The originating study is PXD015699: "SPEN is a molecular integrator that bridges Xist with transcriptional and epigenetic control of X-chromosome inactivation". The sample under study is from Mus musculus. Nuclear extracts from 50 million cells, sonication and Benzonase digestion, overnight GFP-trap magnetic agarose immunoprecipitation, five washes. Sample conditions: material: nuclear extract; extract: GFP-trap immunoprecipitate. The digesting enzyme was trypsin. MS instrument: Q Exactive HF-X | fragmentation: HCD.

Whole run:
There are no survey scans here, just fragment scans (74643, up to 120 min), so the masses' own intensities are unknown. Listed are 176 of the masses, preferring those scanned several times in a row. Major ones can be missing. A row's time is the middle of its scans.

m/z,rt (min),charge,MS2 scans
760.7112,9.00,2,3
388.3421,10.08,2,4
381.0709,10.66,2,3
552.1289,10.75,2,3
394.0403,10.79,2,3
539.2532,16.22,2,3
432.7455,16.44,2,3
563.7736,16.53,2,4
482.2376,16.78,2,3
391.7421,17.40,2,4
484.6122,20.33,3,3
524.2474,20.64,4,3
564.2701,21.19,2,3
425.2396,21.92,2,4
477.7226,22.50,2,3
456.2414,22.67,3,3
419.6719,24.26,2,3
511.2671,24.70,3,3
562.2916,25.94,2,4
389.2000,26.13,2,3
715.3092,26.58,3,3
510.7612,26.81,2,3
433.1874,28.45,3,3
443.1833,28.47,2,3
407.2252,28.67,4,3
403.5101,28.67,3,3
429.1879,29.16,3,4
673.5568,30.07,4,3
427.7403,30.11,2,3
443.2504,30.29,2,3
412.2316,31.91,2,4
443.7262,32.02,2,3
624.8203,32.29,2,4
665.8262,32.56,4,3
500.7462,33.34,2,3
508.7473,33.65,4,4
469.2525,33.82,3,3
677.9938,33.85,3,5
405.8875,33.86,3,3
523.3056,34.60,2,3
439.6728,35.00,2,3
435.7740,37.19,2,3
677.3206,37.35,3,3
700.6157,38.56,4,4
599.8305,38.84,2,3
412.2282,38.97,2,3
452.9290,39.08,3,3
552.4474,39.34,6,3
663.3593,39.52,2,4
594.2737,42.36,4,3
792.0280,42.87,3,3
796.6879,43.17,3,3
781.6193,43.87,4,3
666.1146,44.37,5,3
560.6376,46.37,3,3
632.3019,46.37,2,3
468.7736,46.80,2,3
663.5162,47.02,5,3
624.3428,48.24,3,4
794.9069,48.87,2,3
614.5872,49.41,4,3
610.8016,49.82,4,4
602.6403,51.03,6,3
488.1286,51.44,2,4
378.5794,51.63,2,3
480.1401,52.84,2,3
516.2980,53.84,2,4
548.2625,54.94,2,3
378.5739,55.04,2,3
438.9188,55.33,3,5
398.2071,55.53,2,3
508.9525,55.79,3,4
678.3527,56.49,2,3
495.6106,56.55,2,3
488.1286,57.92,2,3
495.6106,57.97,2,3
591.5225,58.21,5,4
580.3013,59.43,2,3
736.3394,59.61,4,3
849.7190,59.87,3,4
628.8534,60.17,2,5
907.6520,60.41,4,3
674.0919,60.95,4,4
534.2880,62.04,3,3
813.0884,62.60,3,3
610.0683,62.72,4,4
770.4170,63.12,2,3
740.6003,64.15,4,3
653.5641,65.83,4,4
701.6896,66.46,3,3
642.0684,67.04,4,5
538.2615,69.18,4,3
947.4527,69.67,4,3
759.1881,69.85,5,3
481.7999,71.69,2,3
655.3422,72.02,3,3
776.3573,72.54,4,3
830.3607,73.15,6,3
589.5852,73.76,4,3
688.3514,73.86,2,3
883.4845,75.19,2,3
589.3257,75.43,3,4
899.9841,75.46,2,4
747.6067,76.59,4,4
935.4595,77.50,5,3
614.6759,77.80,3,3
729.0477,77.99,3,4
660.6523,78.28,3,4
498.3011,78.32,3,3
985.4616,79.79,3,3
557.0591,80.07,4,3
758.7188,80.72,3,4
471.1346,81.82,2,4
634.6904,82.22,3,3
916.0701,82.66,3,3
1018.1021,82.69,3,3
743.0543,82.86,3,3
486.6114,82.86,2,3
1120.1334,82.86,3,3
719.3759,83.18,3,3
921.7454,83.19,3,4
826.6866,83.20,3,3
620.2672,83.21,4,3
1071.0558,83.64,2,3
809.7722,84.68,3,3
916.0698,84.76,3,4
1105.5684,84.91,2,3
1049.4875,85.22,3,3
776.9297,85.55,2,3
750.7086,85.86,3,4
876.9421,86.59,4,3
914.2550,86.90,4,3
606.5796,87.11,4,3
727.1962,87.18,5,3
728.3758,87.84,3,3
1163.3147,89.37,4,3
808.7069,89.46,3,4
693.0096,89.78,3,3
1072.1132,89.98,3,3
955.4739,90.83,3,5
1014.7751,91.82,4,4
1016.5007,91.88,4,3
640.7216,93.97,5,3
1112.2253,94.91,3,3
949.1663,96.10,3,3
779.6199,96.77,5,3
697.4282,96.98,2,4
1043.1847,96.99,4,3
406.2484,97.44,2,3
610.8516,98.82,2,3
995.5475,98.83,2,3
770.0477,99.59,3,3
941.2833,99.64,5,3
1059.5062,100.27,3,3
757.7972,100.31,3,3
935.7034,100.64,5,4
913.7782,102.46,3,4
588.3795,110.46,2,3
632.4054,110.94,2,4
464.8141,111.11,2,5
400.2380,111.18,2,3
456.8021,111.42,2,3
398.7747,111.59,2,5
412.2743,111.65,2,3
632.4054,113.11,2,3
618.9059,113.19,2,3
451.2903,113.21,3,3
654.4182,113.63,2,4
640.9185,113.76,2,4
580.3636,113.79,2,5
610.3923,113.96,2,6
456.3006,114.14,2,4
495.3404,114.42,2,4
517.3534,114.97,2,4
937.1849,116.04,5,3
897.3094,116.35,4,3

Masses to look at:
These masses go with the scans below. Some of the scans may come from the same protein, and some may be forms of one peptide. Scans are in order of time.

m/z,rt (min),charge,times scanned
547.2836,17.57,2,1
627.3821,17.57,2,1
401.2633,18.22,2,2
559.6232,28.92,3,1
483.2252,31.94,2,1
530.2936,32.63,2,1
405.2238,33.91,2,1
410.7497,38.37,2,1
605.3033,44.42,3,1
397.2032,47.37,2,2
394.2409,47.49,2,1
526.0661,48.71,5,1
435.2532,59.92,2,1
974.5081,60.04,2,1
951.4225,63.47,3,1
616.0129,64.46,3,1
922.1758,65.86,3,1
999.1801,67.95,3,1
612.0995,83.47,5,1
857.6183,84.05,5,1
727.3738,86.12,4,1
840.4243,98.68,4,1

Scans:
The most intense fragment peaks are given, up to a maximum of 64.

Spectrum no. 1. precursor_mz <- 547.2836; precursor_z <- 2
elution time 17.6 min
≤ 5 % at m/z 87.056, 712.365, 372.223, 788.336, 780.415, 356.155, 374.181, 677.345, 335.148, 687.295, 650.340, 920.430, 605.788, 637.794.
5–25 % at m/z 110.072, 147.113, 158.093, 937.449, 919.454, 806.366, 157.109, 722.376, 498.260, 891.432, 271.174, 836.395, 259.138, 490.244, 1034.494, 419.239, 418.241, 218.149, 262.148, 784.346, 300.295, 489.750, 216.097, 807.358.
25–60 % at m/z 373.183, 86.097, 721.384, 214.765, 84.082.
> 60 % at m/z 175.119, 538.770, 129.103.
Interpretation: RTDASSSTLR
Confidence: 0.99
Protein: TP53-binding protein 1 (Tp53bp1, P70399)
Labelled peaks: 175.12 (y1), 538.77 (prec-NH3^2), 373.18 (b3), 86.10 (L/I immonium), 721.38 (y7), 158.09 (y1-NH3), 937.45 (y9), 919.45 (b9), 806.37 (b8), 157.11 (y1-H2O), 271.17 (y2-NH3), 836.40 (y8), 372.22 (y3-NH3), 356.16 (b3-NH3), 687.30 (b7-H2O), 650.34 (y6), 920.43 (y9-NH3)

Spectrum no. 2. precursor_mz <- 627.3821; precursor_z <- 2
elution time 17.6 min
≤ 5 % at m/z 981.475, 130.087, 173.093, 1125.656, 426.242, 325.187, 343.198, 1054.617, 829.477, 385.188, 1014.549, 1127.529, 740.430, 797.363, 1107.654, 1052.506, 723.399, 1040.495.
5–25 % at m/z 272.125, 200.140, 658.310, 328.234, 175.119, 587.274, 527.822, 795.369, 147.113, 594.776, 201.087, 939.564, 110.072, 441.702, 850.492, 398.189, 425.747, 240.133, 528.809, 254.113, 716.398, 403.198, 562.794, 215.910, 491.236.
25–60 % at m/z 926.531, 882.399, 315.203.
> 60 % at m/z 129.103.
Interpretation: KAKPLATTQPAK
Confidence: 0.99
Protein: Microtubule-associated protein 4 (Map4, P27546)
Labelled peaks: 129.10 (y1-H2O), 926.53 (y9), 315.20 (y3), 200.14 (b2), 328.23 (b3), 527.82 (y10^2), 147.11 (y1), 939.56 (b9), 716.40 (y7), 130.09 (y1-NH3), 1125.66 (y11), 829.48 (y8), 1107.65 (b11)

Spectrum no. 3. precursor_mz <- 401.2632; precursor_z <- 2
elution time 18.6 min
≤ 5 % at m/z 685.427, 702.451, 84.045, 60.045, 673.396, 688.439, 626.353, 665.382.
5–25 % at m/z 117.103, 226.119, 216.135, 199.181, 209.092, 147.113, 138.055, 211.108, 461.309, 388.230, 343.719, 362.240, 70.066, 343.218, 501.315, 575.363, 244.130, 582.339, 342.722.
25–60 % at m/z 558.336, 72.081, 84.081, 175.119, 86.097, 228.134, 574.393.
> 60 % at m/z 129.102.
Interpretation: VQIVSKK
Confidence: 0.99
Protein: Microtubule-associated protein 4 (Map4, P27546)
Labelled peaks: 129.10 (y1-H2O), 72.08 (V immonium), 84.08 (K-NH3 immonium), 86.10 (L/I immonium), 228.13 (b2), 574.39 (y5), 147.11 (y1), 211.11 (b2-NH3), 461.31 (y4), 362.24 (y3), 343.22 (y6-NH3^2), 342.72 (y6-H2O^2), 685.43 (y6-NH3), 702.45 (y6), 84.05 (Q-NH3 immonium), 60.05 (S immonium)

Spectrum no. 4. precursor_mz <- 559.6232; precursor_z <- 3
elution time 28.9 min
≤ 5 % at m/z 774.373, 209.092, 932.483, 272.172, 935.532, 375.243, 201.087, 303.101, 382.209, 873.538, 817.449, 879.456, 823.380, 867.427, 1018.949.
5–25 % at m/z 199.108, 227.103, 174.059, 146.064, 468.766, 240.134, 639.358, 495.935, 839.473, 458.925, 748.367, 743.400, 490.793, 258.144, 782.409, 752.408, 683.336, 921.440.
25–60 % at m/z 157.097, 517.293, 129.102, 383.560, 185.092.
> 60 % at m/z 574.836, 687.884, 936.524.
Interpretation: (+42.01)-MEPEPAAQKQPRPR
Confidence: 0.90
Protein: Neuroepithelial cell-transforming gene 1 protein (Net1, Q9Z206)
Labelled peaks: 574.84 (y10^2), 687.88 (y12^2), 174.06 (b1), 146.06 (a1), 240.13 (internal PAA), 639.36 (y11^2), 458.93 (y12^3), 743.40 (y13-H2O^2), 490.79 (y8^2), 752.41 (y13^2), 272.17 (y2), 303.10 (b2)

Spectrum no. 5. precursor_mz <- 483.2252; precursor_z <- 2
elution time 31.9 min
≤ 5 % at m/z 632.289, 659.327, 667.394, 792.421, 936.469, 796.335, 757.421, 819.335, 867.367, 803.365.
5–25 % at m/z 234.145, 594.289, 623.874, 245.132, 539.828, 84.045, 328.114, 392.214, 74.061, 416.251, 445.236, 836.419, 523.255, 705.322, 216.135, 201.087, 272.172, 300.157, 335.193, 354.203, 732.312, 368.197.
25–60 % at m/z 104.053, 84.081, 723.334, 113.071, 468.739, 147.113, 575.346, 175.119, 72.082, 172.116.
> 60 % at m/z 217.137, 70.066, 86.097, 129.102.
Interpretation: unknown

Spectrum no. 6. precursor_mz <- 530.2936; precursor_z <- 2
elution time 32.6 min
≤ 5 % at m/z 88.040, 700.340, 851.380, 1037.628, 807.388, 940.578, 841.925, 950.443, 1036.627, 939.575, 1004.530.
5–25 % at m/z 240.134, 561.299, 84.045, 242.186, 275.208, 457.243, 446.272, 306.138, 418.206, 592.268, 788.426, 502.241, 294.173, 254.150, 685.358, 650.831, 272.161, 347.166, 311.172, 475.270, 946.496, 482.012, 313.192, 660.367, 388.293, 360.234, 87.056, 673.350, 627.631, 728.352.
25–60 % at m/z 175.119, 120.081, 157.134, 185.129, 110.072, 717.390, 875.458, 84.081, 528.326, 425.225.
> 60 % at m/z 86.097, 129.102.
Interpretation: LASAGVDTAVR
Confidence: 0.99
Protein: Chromatin assembly factor 1 subunit B (Chaf1b, Q9D0N7)
Labelled peaks: 86.10 (L/I immonium), 175.12 (y1), 157.13 (a2), 185.13 (b2), 717.39 (y7), 875.46 (y9), 561.30 (y5), 446.27 (y4), 788.43 (y8), 254.15 (b3-H2O), 272.16 (b3), 946.50 (y10), 660.37 (y6), 88.04 (D immonium)

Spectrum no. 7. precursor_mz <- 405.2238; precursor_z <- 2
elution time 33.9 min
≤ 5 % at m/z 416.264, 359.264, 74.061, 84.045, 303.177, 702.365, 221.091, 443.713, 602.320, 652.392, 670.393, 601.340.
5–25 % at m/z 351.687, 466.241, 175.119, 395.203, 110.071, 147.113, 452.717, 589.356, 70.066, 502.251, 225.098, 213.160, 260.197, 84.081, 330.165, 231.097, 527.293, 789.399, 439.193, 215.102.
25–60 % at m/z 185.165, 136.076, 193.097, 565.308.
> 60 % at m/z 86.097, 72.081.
Interpretation: GYTEVLK
Confidence: 0.90
Protein: Protein phosphatase 1 regulatory subunit 12A (Ppp1r12a, Q9DBR7)
Labelled peaks: 86.10 (L/I immonium), 72.08 (V immonium), 136.08 (Y immonium), 193.10 (a2), 147.11 (y1), 589.36 (y5), 260.20 (y2), 84.08 (K-NH3 immonium), 330.17 (internal TEV), 231.10 (internal TE), 359.26 (y3), 74.06 (T immonium), 84.05 (E-H2O immonium), 221.09 (b2)
Likely also present: LVVDSHVQYR (3+, m/z 405.89): 175.12 (y1), 213.16 (b2), 466.24 (y3), 565.31 (y4), 702.37 (y5), 789.40 (y6)

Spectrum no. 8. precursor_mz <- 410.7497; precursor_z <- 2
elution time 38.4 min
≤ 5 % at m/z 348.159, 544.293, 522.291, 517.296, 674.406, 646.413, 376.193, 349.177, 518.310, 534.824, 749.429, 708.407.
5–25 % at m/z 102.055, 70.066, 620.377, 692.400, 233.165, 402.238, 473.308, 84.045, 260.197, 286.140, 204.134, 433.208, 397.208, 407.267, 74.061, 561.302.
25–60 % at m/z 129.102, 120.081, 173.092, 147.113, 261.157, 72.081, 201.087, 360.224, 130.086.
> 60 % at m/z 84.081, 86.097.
Interpretation: KGIDFLK
Confidence: 0.98
Protein: Histone-lysine N-methyltransferase SETD2 (Setd2, E9Q5F9) (or a close relative)
Labelled peaks: 84.08 (K-NH3 immonium), 86.10 (L/I immonium), 129.10 (y1-H2O), 120.08 (F immonium), 147.11 (y1), 130.09 (y1-NH3), 692.40 (y6), 402.24 (prec-NH3^2), 260.20 (y2), 286.14 (internal GID), 433.21 (internal GIDF), 397.21 (b4-NH3), 407.27 (y3), 561.30 (b5), 522.29 (y4)

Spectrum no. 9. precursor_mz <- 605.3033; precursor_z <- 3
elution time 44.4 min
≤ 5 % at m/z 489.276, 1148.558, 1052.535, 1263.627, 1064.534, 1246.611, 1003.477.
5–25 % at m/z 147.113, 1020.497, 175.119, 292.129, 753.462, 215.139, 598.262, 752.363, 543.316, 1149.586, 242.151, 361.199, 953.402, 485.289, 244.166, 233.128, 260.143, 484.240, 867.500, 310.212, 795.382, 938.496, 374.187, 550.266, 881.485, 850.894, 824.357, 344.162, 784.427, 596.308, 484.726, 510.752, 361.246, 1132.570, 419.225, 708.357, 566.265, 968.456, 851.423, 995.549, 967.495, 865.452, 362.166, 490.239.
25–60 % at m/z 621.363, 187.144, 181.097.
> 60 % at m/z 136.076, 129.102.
Interpretation: YQMKNPNGPYPYTLK
Confidence: 0.99
Protein: Heterogeneous nuclear ribonucleoprotein L (Hnrnpl, Q8R081)
Labelled peaks: 136.08 (Y immonium), 129.10 (y1-H2O), 621.36 (y5), 147.11 (y1), 292.13 (b2), 1149.59 (y10), 938.50 (y8), 374.19 (internal MKN), 881.49 (y7), 784.43 (y6), 361.25 (y3), 1132.57 (y10-NH3), 1052.54 (y9), 1263.63 (y11), 1246.61 (y11-NH3)

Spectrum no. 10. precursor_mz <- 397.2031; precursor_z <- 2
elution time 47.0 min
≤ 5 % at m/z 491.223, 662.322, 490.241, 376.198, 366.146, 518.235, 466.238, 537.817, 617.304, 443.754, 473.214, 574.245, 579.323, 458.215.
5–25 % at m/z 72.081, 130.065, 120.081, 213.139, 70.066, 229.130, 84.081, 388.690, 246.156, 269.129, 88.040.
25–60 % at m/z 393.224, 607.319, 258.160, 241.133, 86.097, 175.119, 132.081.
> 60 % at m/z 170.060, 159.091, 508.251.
Interpretation: not identified

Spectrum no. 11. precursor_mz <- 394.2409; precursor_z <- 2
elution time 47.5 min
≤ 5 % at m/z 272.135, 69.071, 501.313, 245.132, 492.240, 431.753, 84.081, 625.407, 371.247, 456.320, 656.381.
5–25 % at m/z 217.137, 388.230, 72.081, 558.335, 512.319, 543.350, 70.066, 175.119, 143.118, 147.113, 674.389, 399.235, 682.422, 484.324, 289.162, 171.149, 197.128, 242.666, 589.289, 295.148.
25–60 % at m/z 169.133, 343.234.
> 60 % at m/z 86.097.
Interpretation: LMSLPVK
Confidence: 0.99
Protein: Histone-lysine N-methyltransferase SETD2 (Setd2, E9Q5F9)
Labelled peaks: 86.10 (L/I immonium), 169.13 (internal PV-CO), 343.23 (y3), 217.14 (a2), 72.08 (V immonium), 543.35 (y5), 70.07 (P immonium), 147.11 (y1), 674.39 (y6), 197.13 (internal PV), 245.13 (b2), 84.08 (K-NH3 immonium), 456.32 (y4), 656.38 (y6-H2O)
Likely also present: LRELIGIVNR (3+, m/z 394.92): 175.12 (y1), 289.16 (y2), 388.23 (y3), 399.24 (b3), 501.31 (y4), 512.32 (b4), 558.34 (y5), 625.41 (b5), 682.42 (b6)

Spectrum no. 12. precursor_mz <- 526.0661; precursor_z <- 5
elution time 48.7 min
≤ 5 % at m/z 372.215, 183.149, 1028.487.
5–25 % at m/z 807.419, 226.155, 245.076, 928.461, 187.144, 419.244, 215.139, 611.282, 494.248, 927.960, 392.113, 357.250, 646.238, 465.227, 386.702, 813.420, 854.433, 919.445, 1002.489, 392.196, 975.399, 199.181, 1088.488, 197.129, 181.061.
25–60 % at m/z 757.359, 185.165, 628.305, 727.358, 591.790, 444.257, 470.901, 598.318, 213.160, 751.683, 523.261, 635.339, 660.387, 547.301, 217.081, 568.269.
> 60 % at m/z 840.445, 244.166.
Interpretation: QRVEDFNRHLDTLTEHYDIPK
Confidence: 0.90
Protein: Protein FAM32A (Fam32a, Q9CR80)
Labelled peaks: 244.17 (y2), 757.36 (b18^3), 628.31 (b5), 591.79 (b9^2), 470.90 (b11^3), 523.26 (b8^2), 635.34 (y5), 226.16 (y2-H2O), 928.46 (b15^2 13C), 611.28 (b5-NH3), 927.96 (b15^2), 357.25 (y3), 386.70 (y6^2), 854.43 (b14-H2O^2), 919.45 (b15-NH3^2), 1002.49 (y8), 1028.49 (b8-NH3)

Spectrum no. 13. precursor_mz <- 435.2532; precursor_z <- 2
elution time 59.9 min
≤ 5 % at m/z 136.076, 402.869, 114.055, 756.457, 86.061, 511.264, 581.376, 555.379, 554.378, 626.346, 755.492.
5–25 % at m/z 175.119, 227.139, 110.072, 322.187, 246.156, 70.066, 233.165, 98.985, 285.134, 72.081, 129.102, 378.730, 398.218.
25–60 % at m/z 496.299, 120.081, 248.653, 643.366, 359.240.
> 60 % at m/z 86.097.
Interpretation: (+42.01)-ALFHIAR
Confidence: 0.99
Protein: ATP-dependent RNA helicase DDX51 (Ddx51, Q6P9R1)
Labelled peaks: 86.10 (L/I immonium), 496.30 (y4), 120.08 (F immonium), 248.65 (y4^2), 643.37 (y5), 359.24 (y3), 175.12 (y1), 227.14 (b2), 110.07 (H immonium), 322.19 (y5^2), 246.16 (y2), 285.13 (internal FH), 378.73 (y6^2), 398.22 (internal LFH), 114.06 (b1), 756.46 (y6), 86.06 (a1), 511.26 (b4), 626.35 (y5-NH3)

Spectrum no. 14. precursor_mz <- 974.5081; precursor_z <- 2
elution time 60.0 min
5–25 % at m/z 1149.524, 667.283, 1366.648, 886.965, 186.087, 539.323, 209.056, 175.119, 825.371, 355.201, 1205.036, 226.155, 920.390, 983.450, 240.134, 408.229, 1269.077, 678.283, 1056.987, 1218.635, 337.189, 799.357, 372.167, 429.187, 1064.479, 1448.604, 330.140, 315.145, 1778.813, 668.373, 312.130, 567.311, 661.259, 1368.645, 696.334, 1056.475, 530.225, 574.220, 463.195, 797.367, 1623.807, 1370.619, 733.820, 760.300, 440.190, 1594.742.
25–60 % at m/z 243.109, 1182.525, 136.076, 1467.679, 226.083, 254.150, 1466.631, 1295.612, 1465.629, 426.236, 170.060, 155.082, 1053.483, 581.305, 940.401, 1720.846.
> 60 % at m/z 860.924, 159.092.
Interpretation: KVPGVTAIELDEDTGTFR
Confidence: 0.99
Protein: RNA-binding protein FXR1 (Fxr1, Q61584)
Labelled peaks: 860.92 (y16^2), 1182.53 (y10), 1467.68 (y13), 254.15 (internal VPG), 1295.61 (y11), 426.24 (internal PGVTA), 1053.48 (y9), 581.31 (y5), 940.40 (y8), 1720.85 (y16), 1366.65 (y12), 539.32 (internal PGVTAI), 175.12 (y1), 825.37 (y7), 355.20 (internal PGVT), 696.33 (y6), 1623.81 (y15)

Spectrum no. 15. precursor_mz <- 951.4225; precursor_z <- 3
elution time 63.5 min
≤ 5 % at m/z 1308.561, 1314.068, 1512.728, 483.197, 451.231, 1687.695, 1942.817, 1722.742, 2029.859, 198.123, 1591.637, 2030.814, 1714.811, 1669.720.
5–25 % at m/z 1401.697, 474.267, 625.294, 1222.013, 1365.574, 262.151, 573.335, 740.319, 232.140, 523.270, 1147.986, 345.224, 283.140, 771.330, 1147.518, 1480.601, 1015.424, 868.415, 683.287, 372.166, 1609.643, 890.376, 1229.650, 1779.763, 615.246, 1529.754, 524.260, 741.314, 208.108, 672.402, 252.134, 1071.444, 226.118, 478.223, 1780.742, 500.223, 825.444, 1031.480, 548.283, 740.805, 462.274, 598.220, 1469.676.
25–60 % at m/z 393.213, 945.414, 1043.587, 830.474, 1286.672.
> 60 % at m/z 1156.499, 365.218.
Interpretation: QPAIMPGQSYGLEDGSCSYKDFSESR
Confidence: 0.99
Protein: Heterogeneous nuclear ribonucleoprotein L (Hnrnpl, Q8R081)
Labelled peaks: 1156.50 (y21^2), 393.21 (b4-NH3), 945.41 (prec-H2O^3), 625.29 (y5), 1222.01 (y22^2), 1365.57 (y12), 262.15 (y2), 740.32 (y6), 523.27 (b5-H2O), 1147.99 (y21-NH3^2), 283.14 (internal PGQ), 1480.60 (y13), 1015.42 (y18^2), 868.42 (y7), 683.29 (y12^2), 1609.64 (y14), 890.38 (y16^2), 1779.76 (y16), 524.26 (b5-NH3), 208.11 (b2-H2O), 226.12 (b2), 478.22 (y4), 1031.48 (y8), 740.81 (y13^2), 1469.68 (b14-H2O), 1308.56 (y11), 1314.07 (y24^2), 1942.82 (y17), 1722.74 (y15), 2029.86 (y18), 198.12 (a2), 1591.64 (y14-H2O)
Likely also present: WGQQDGGEGGVGTVVELGR (2+, m/z 950.96): 232.14 (y2), 345.22 (y3), 372.17 (b3), 474.27 (y4), 500.22 (b4), 573.34 (y5), 672.40 (y6), 830.47 (y8), 1043.59 (y11), 1071.44 (b11), 1229.65 (y13), 1286.67 (y14), 1401.70 (y15), 1529.75 (y16)

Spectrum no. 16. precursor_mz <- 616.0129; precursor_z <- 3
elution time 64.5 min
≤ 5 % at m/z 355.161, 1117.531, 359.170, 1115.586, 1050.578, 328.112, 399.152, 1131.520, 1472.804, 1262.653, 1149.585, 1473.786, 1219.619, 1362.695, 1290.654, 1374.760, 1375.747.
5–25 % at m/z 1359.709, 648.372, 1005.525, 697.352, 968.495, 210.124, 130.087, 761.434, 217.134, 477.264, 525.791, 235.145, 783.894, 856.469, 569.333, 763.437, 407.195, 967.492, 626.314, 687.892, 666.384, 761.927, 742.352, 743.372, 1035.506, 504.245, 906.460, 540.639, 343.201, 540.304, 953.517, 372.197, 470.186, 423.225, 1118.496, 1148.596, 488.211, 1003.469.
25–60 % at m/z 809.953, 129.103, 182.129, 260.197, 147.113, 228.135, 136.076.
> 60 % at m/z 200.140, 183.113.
Interpretation: QVPFNEVRLPPPPDIK
Confidence: 0.99
Protein: RNA-binding protein FXR1 (Fxr1, Q61584)
Labelled peaks: 200.14 (a2), 809.95 (y14^2), 129.10 (y1-H2O), 260.20 (y2), 147.11 (y1), 228.14 (b2), 648.37 (y6-H2O), 210.12 (b2-H2O), 130.09 (y1-NH3), 761.43 (y13^2), 569.33 (y5), 763.44 (y7), 407.20 (internal PPPD), 666.38 (y6), 504.25 (internal PPPPD), 540.64 (y14^3 13C), 540.30 (y14^3), 423.23 (internal PPDI), 359.17 (internal PFN), 1374.76 (b12)

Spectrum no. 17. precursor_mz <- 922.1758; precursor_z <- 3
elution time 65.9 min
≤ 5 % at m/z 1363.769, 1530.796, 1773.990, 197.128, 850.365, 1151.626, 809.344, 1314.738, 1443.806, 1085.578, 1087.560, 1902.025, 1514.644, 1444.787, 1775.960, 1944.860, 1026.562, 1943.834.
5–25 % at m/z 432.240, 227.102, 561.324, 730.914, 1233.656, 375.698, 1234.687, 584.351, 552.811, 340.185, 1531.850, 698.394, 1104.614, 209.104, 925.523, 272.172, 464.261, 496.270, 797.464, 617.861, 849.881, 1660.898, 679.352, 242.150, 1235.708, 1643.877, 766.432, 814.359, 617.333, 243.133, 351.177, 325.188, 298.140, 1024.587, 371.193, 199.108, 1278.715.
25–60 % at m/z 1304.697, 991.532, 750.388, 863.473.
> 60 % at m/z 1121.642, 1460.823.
Interpretation: HAAALSQALQLEAPELPVQVNPSKPR
Confidence: 0.99
Protein: Selenoprotein H (Selenoh, Q3UQA7)
Labelled peaks: 1121.64 (y10), 1460.82 (y13), 1304.70 (b13), 991.53 (b10), 750.39 (b8), 863.47 (b9), 432.24 (b9^2), 227.10 (internal PE), 561.32 (y10^2), 730.91 (y13^2), 1233.66 (b12), 375.70 (b8^2), 1234.69 (y23-NH3^2), 584.35 (y5), 552.81 (b11^2), 340.19 (internal PEL), 1531.85 (y14), 698.39 (y6), 1104.61 (b11), 209.10 (b2), 925.52 (y8), 272.17 (y2), 464.26 (b5), 496.27 (b10^2), 797.46 (y7), 617.86 (y11^2), 1660.90 (y15), 679.35 (b7), 242.15 (internal LQ), 1643.88 (b16), 766.43 (y14^2), 617.33 (b12^2), 243.13 (internal LE), 351.18 (b4), 325.19 (internal PVQ), 298.14 (internal EAP), 1024.59 (y9), 371.19 (internal QLE), 199.11 (internal PE-CO), 1278.72 (y24^2), 1363.77 (y12), 1530.80 (b15), 1773.99 (y16), 197.13 (internal PV), 1443.81 (y13-NH3)

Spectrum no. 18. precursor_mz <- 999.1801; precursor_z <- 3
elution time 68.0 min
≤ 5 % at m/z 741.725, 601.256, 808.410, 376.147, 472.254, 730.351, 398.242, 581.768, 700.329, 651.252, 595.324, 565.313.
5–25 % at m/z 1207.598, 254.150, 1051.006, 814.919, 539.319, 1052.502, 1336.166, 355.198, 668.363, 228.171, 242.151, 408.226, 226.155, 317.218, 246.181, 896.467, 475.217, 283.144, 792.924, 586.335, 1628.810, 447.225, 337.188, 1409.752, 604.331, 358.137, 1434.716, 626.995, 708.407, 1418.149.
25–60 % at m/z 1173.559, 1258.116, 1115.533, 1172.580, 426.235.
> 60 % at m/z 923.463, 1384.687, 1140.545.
Interpretation: KVPGVTAIELDEDTGTFRIYGESAEAVK
Confidence: 0.90
Protein: RNA-binding protein FXR1 (Fxr1, Q61584)
Labelled peaks: 923.46 (y26^3), 1384.69 (y26^2), 1258.12 (y23^2), 1115.53 (y20^2), 426.24 (internal PGVTA), 1207.60 (y22^2), 254.15 (internal VPG), 1051.01 (y19^2), 814.92 (y15^2), 539.32 (internal PGVTAI), 1336.17 (y25^2), 355.20 (internal PGVT), 228.17 (b2), 317.22 (y3), 246.18 (y2), 604.33 (y6)

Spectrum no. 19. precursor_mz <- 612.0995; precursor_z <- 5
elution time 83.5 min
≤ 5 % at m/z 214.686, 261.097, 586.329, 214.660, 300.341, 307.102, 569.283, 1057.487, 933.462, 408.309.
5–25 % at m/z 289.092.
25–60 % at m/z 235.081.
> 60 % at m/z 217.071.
Interpretation: SSSGLLEWDSKSDALETLGFLNHYQMK
Confidence: 0.60
Protein: Heterogeneous nuclear ribonucleoprotein L (Hnrnpl, Q8R081), if the peptide is right
Labelled peaks: 569.28 (y4), 933.46 (y7)

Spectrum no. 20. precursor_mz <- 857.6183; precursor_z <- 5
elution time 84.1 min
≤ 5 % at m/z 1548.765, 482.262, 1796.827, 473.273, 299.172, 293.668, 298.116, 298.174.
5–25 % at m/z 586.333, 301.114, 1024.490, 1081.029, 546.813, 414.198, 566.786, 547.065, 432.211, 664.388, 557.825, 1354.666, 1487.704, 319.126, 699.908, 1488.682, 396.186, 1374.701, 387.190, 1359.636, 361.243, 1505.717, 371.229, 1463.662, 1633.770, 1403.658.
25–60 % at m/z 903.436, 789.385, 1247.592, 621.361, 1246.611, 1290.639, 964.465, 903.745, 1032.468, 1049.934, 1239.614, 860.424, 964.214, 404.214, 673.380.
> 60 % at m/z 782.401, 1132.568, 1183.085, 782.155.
Interpretation: SSSGLLEWDSKSDALETLGFLNHYQMKNPN(-17.03)GPYPYTLK
Confidence: 0.35
Protein: Heterogeneous nuclear ribonucleoprotein L (Hnrnpl, Q8R081), if the peptide is right
Labelled peaks: 1132.57 (y10), 1183.09 (y20^2), 903.44 (y23^3), 621.36 (y5), 1246.61 (y11), 1239.61 (y21^2), 860.42 (b8), 404.21 (a5), 301.11 (b4-H2O), 1024.49 (y17^2), 1081.03 (y18^2), 414.20 (b5-H2O), 566.79 (y10^2), 432.21 (b5), 1354.67 (y23^2), 319.13 (b4), 1374.70 (y12), 387.19 (internal SDAL), 361.24 (y3), 371.23 (internal SGLL), 1463.66 (b14)

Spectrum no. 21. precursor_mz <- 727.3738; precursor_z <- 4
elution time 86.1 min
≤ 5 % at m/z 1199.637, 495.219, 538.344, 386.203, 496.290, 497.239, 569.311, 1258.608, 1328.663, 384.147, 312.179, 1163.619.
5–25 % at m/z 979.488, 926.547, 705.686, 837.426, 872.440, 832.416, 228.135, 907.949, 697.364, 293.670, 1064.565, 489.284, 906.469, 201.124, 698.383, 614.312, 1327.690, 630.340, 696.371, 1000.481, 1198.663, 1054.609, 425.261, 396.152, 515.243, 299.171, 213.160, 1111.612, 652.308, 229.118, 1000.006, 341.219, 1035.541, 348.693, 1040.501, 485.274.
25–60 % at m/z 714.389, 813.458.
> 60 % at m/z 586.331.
Interpretation: VKFDDGAVFLAACSSGDTDEVLKLLHR
Confidence: 0.90
Protein: Protein phosphatase 1 regulatory subunit 12A (Ppp1r12a, Q9DBR7)
Labelled peaks: 979.49 (b9), 872.44 (y16^2), 832.42 (b8), 907.95 (y17^2), 698.38 (y12^2), 425.26 (y3), 538.34 (y4), 312.18 (y2), 1163.62 (b11)

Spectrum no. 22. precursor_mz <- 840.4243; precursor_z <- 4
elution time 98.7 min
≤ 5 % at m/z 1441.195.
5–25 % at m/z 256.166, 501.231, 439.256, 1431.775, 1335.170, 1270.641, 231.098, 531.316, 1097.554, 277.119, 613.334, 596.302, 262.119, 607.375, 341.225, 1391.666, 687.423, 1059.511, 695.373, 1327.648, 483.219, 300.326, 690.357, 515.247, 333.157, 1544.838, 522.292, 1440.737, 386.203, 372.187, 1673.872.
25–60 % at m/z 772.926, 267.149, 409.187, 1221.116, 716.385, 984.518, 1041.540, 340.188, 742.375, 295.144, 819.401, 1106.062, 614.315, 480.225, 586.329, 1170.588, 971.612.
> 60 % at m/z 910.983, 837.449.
Interpretation: FFNAPLEVTEENFFEICDELGVKRPTSVK
Confidence: 0.99
Protein: Heterogeneous nuclear ribonucleoprotein L (Hnrnpl, Q8R081)
Labelled peaks: 910.98 (y16^2), 837.45 (y15^2), 772.93 (y14^2), 267.15 (a2), 409.19 (b3), 1221.12 (y21^2), 716.39 (y13^2), 984.52 (y17^2), 1041.54 (y18^2), 340.19 (internal PLE), 295.14 (b2), 819.40 (b7), 1106.06 (y19^2), 480.23 (b4), 1170.59 (y20^2), 971.61 (y9), 439.26 (internal PLEV), 1431.78 (y13), 1335.17 (y23^2), 1270.64 (y22^2), 231.10 (internal TE), 531.32 (y5), 1097.55 (y19-NH3^2), 277.12 (internal FE), 262.12 (internal FN), 607.38 (y11^2), 1391.67 (b12), 687.42 (y6), 1327.65 (b23-H2O^2), 690.36 (b6), 333.16 (internal FNA), 1544.84 (y14), 1673.87 (y15)

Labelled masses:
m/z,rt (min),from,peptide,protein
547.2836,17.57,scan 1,RTDASSSTLR,Tp53bp1
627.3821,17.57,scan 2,KAKPLATTQPAK,Map4
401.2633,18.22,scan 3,VQIVSKK,Map4
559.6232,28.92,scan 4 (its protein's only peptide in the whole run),(+42.01)-MEPEPAAQKQPRPR,Net1 (rests on one peptide)
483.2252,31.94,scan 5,unknown,-
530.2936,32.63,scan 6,LASAGVDTAVR,Chaf1b
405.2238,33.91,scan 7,GYTEVLK,Ppp1r12a
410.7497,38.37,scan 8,KGIDFLK,Setd2 (or a close relative)
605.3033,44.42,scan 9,YQMKNPNGPYPYTLK,Hnrnpl
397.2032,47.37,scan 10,unknown,-
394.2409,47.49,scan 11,LMSLPVK,Setd2
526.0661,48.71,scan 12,QRVEDFNRHLDTLTEHYDIPK,Fam32a
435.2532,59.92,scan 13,(+42.01)-ALFHIAR,Ddx51
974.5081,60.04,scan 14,KVPGVTAIELDEDTGTFR,Fxr1
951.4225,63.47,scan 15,QPAIMPGQSYGLEDGSCSYKDFSESR,Hnrnpl
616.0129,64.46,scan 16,QVPFNEVRLPPPPDIK,Fxr1
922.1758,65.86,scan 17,HAAALSQALQLEAPELPVQVNPSKPR,Selenoh
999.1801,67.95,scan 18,KVPGVTAIELDEDTGTFRIYGESAEAVK,Fxr1
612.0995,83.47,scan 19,SSSGLLEWDSKSDALETLGFLNHYQMK (uncertain),"Hnrnpl, if the peptide is right"
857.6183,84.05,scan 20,SSSGLLEWDSKSDALETLGFLNHYQMKNPN(-17.03)GPYPYTLK (only a guess),"Hnrnpl, if the peptide is right"
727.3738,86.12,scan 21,VKFDDGAVFLAACSSGDTDEVLKLLHR,Ppp1r12a
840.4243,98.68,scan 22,FFNAPLEVTEENFFEICDELGVKRPTSVK,Hnrnpl

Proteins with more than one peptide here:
- Scans 2 and 3: 2 peptides of Microtubule-associated protein 4 (Map4, P27546). These scans cover residues 671-682 and 965-971 of its 1125 residues.
- Scans 7 and 21: 2 peptides of Protein phosphatase 1 regulatory subunit 12A (Ppp1r12a, Q9DBR7). These scans cover residues 36-62 and 210-216 of its 1029 residues.
- Scans 8 and 11: 2 peptides of Histone-lysine N-methyltransferase SETD2 (Setd2, E9Q5F9). These scans cover residues 759-765 and 900-906 of its 2537 residues. 1 of the peptides could also come from a close relative.
- Scans 9, 15 and 22: 3 peptides of Heterogeneous nuclear ribonucleoprotein L (Hnrnpl, Q8R081). These scans cover residues 453-478, 502-530 and 562-576 of its 586 residues. Scans 19 and 20 may belong here too.
- Scans 14, 16 and 18: 3 peptides of RNA-binding protein FXR1 (Fxr1, Q61584). These scans cover residues 41-56 and 246-273 of its 677 residues.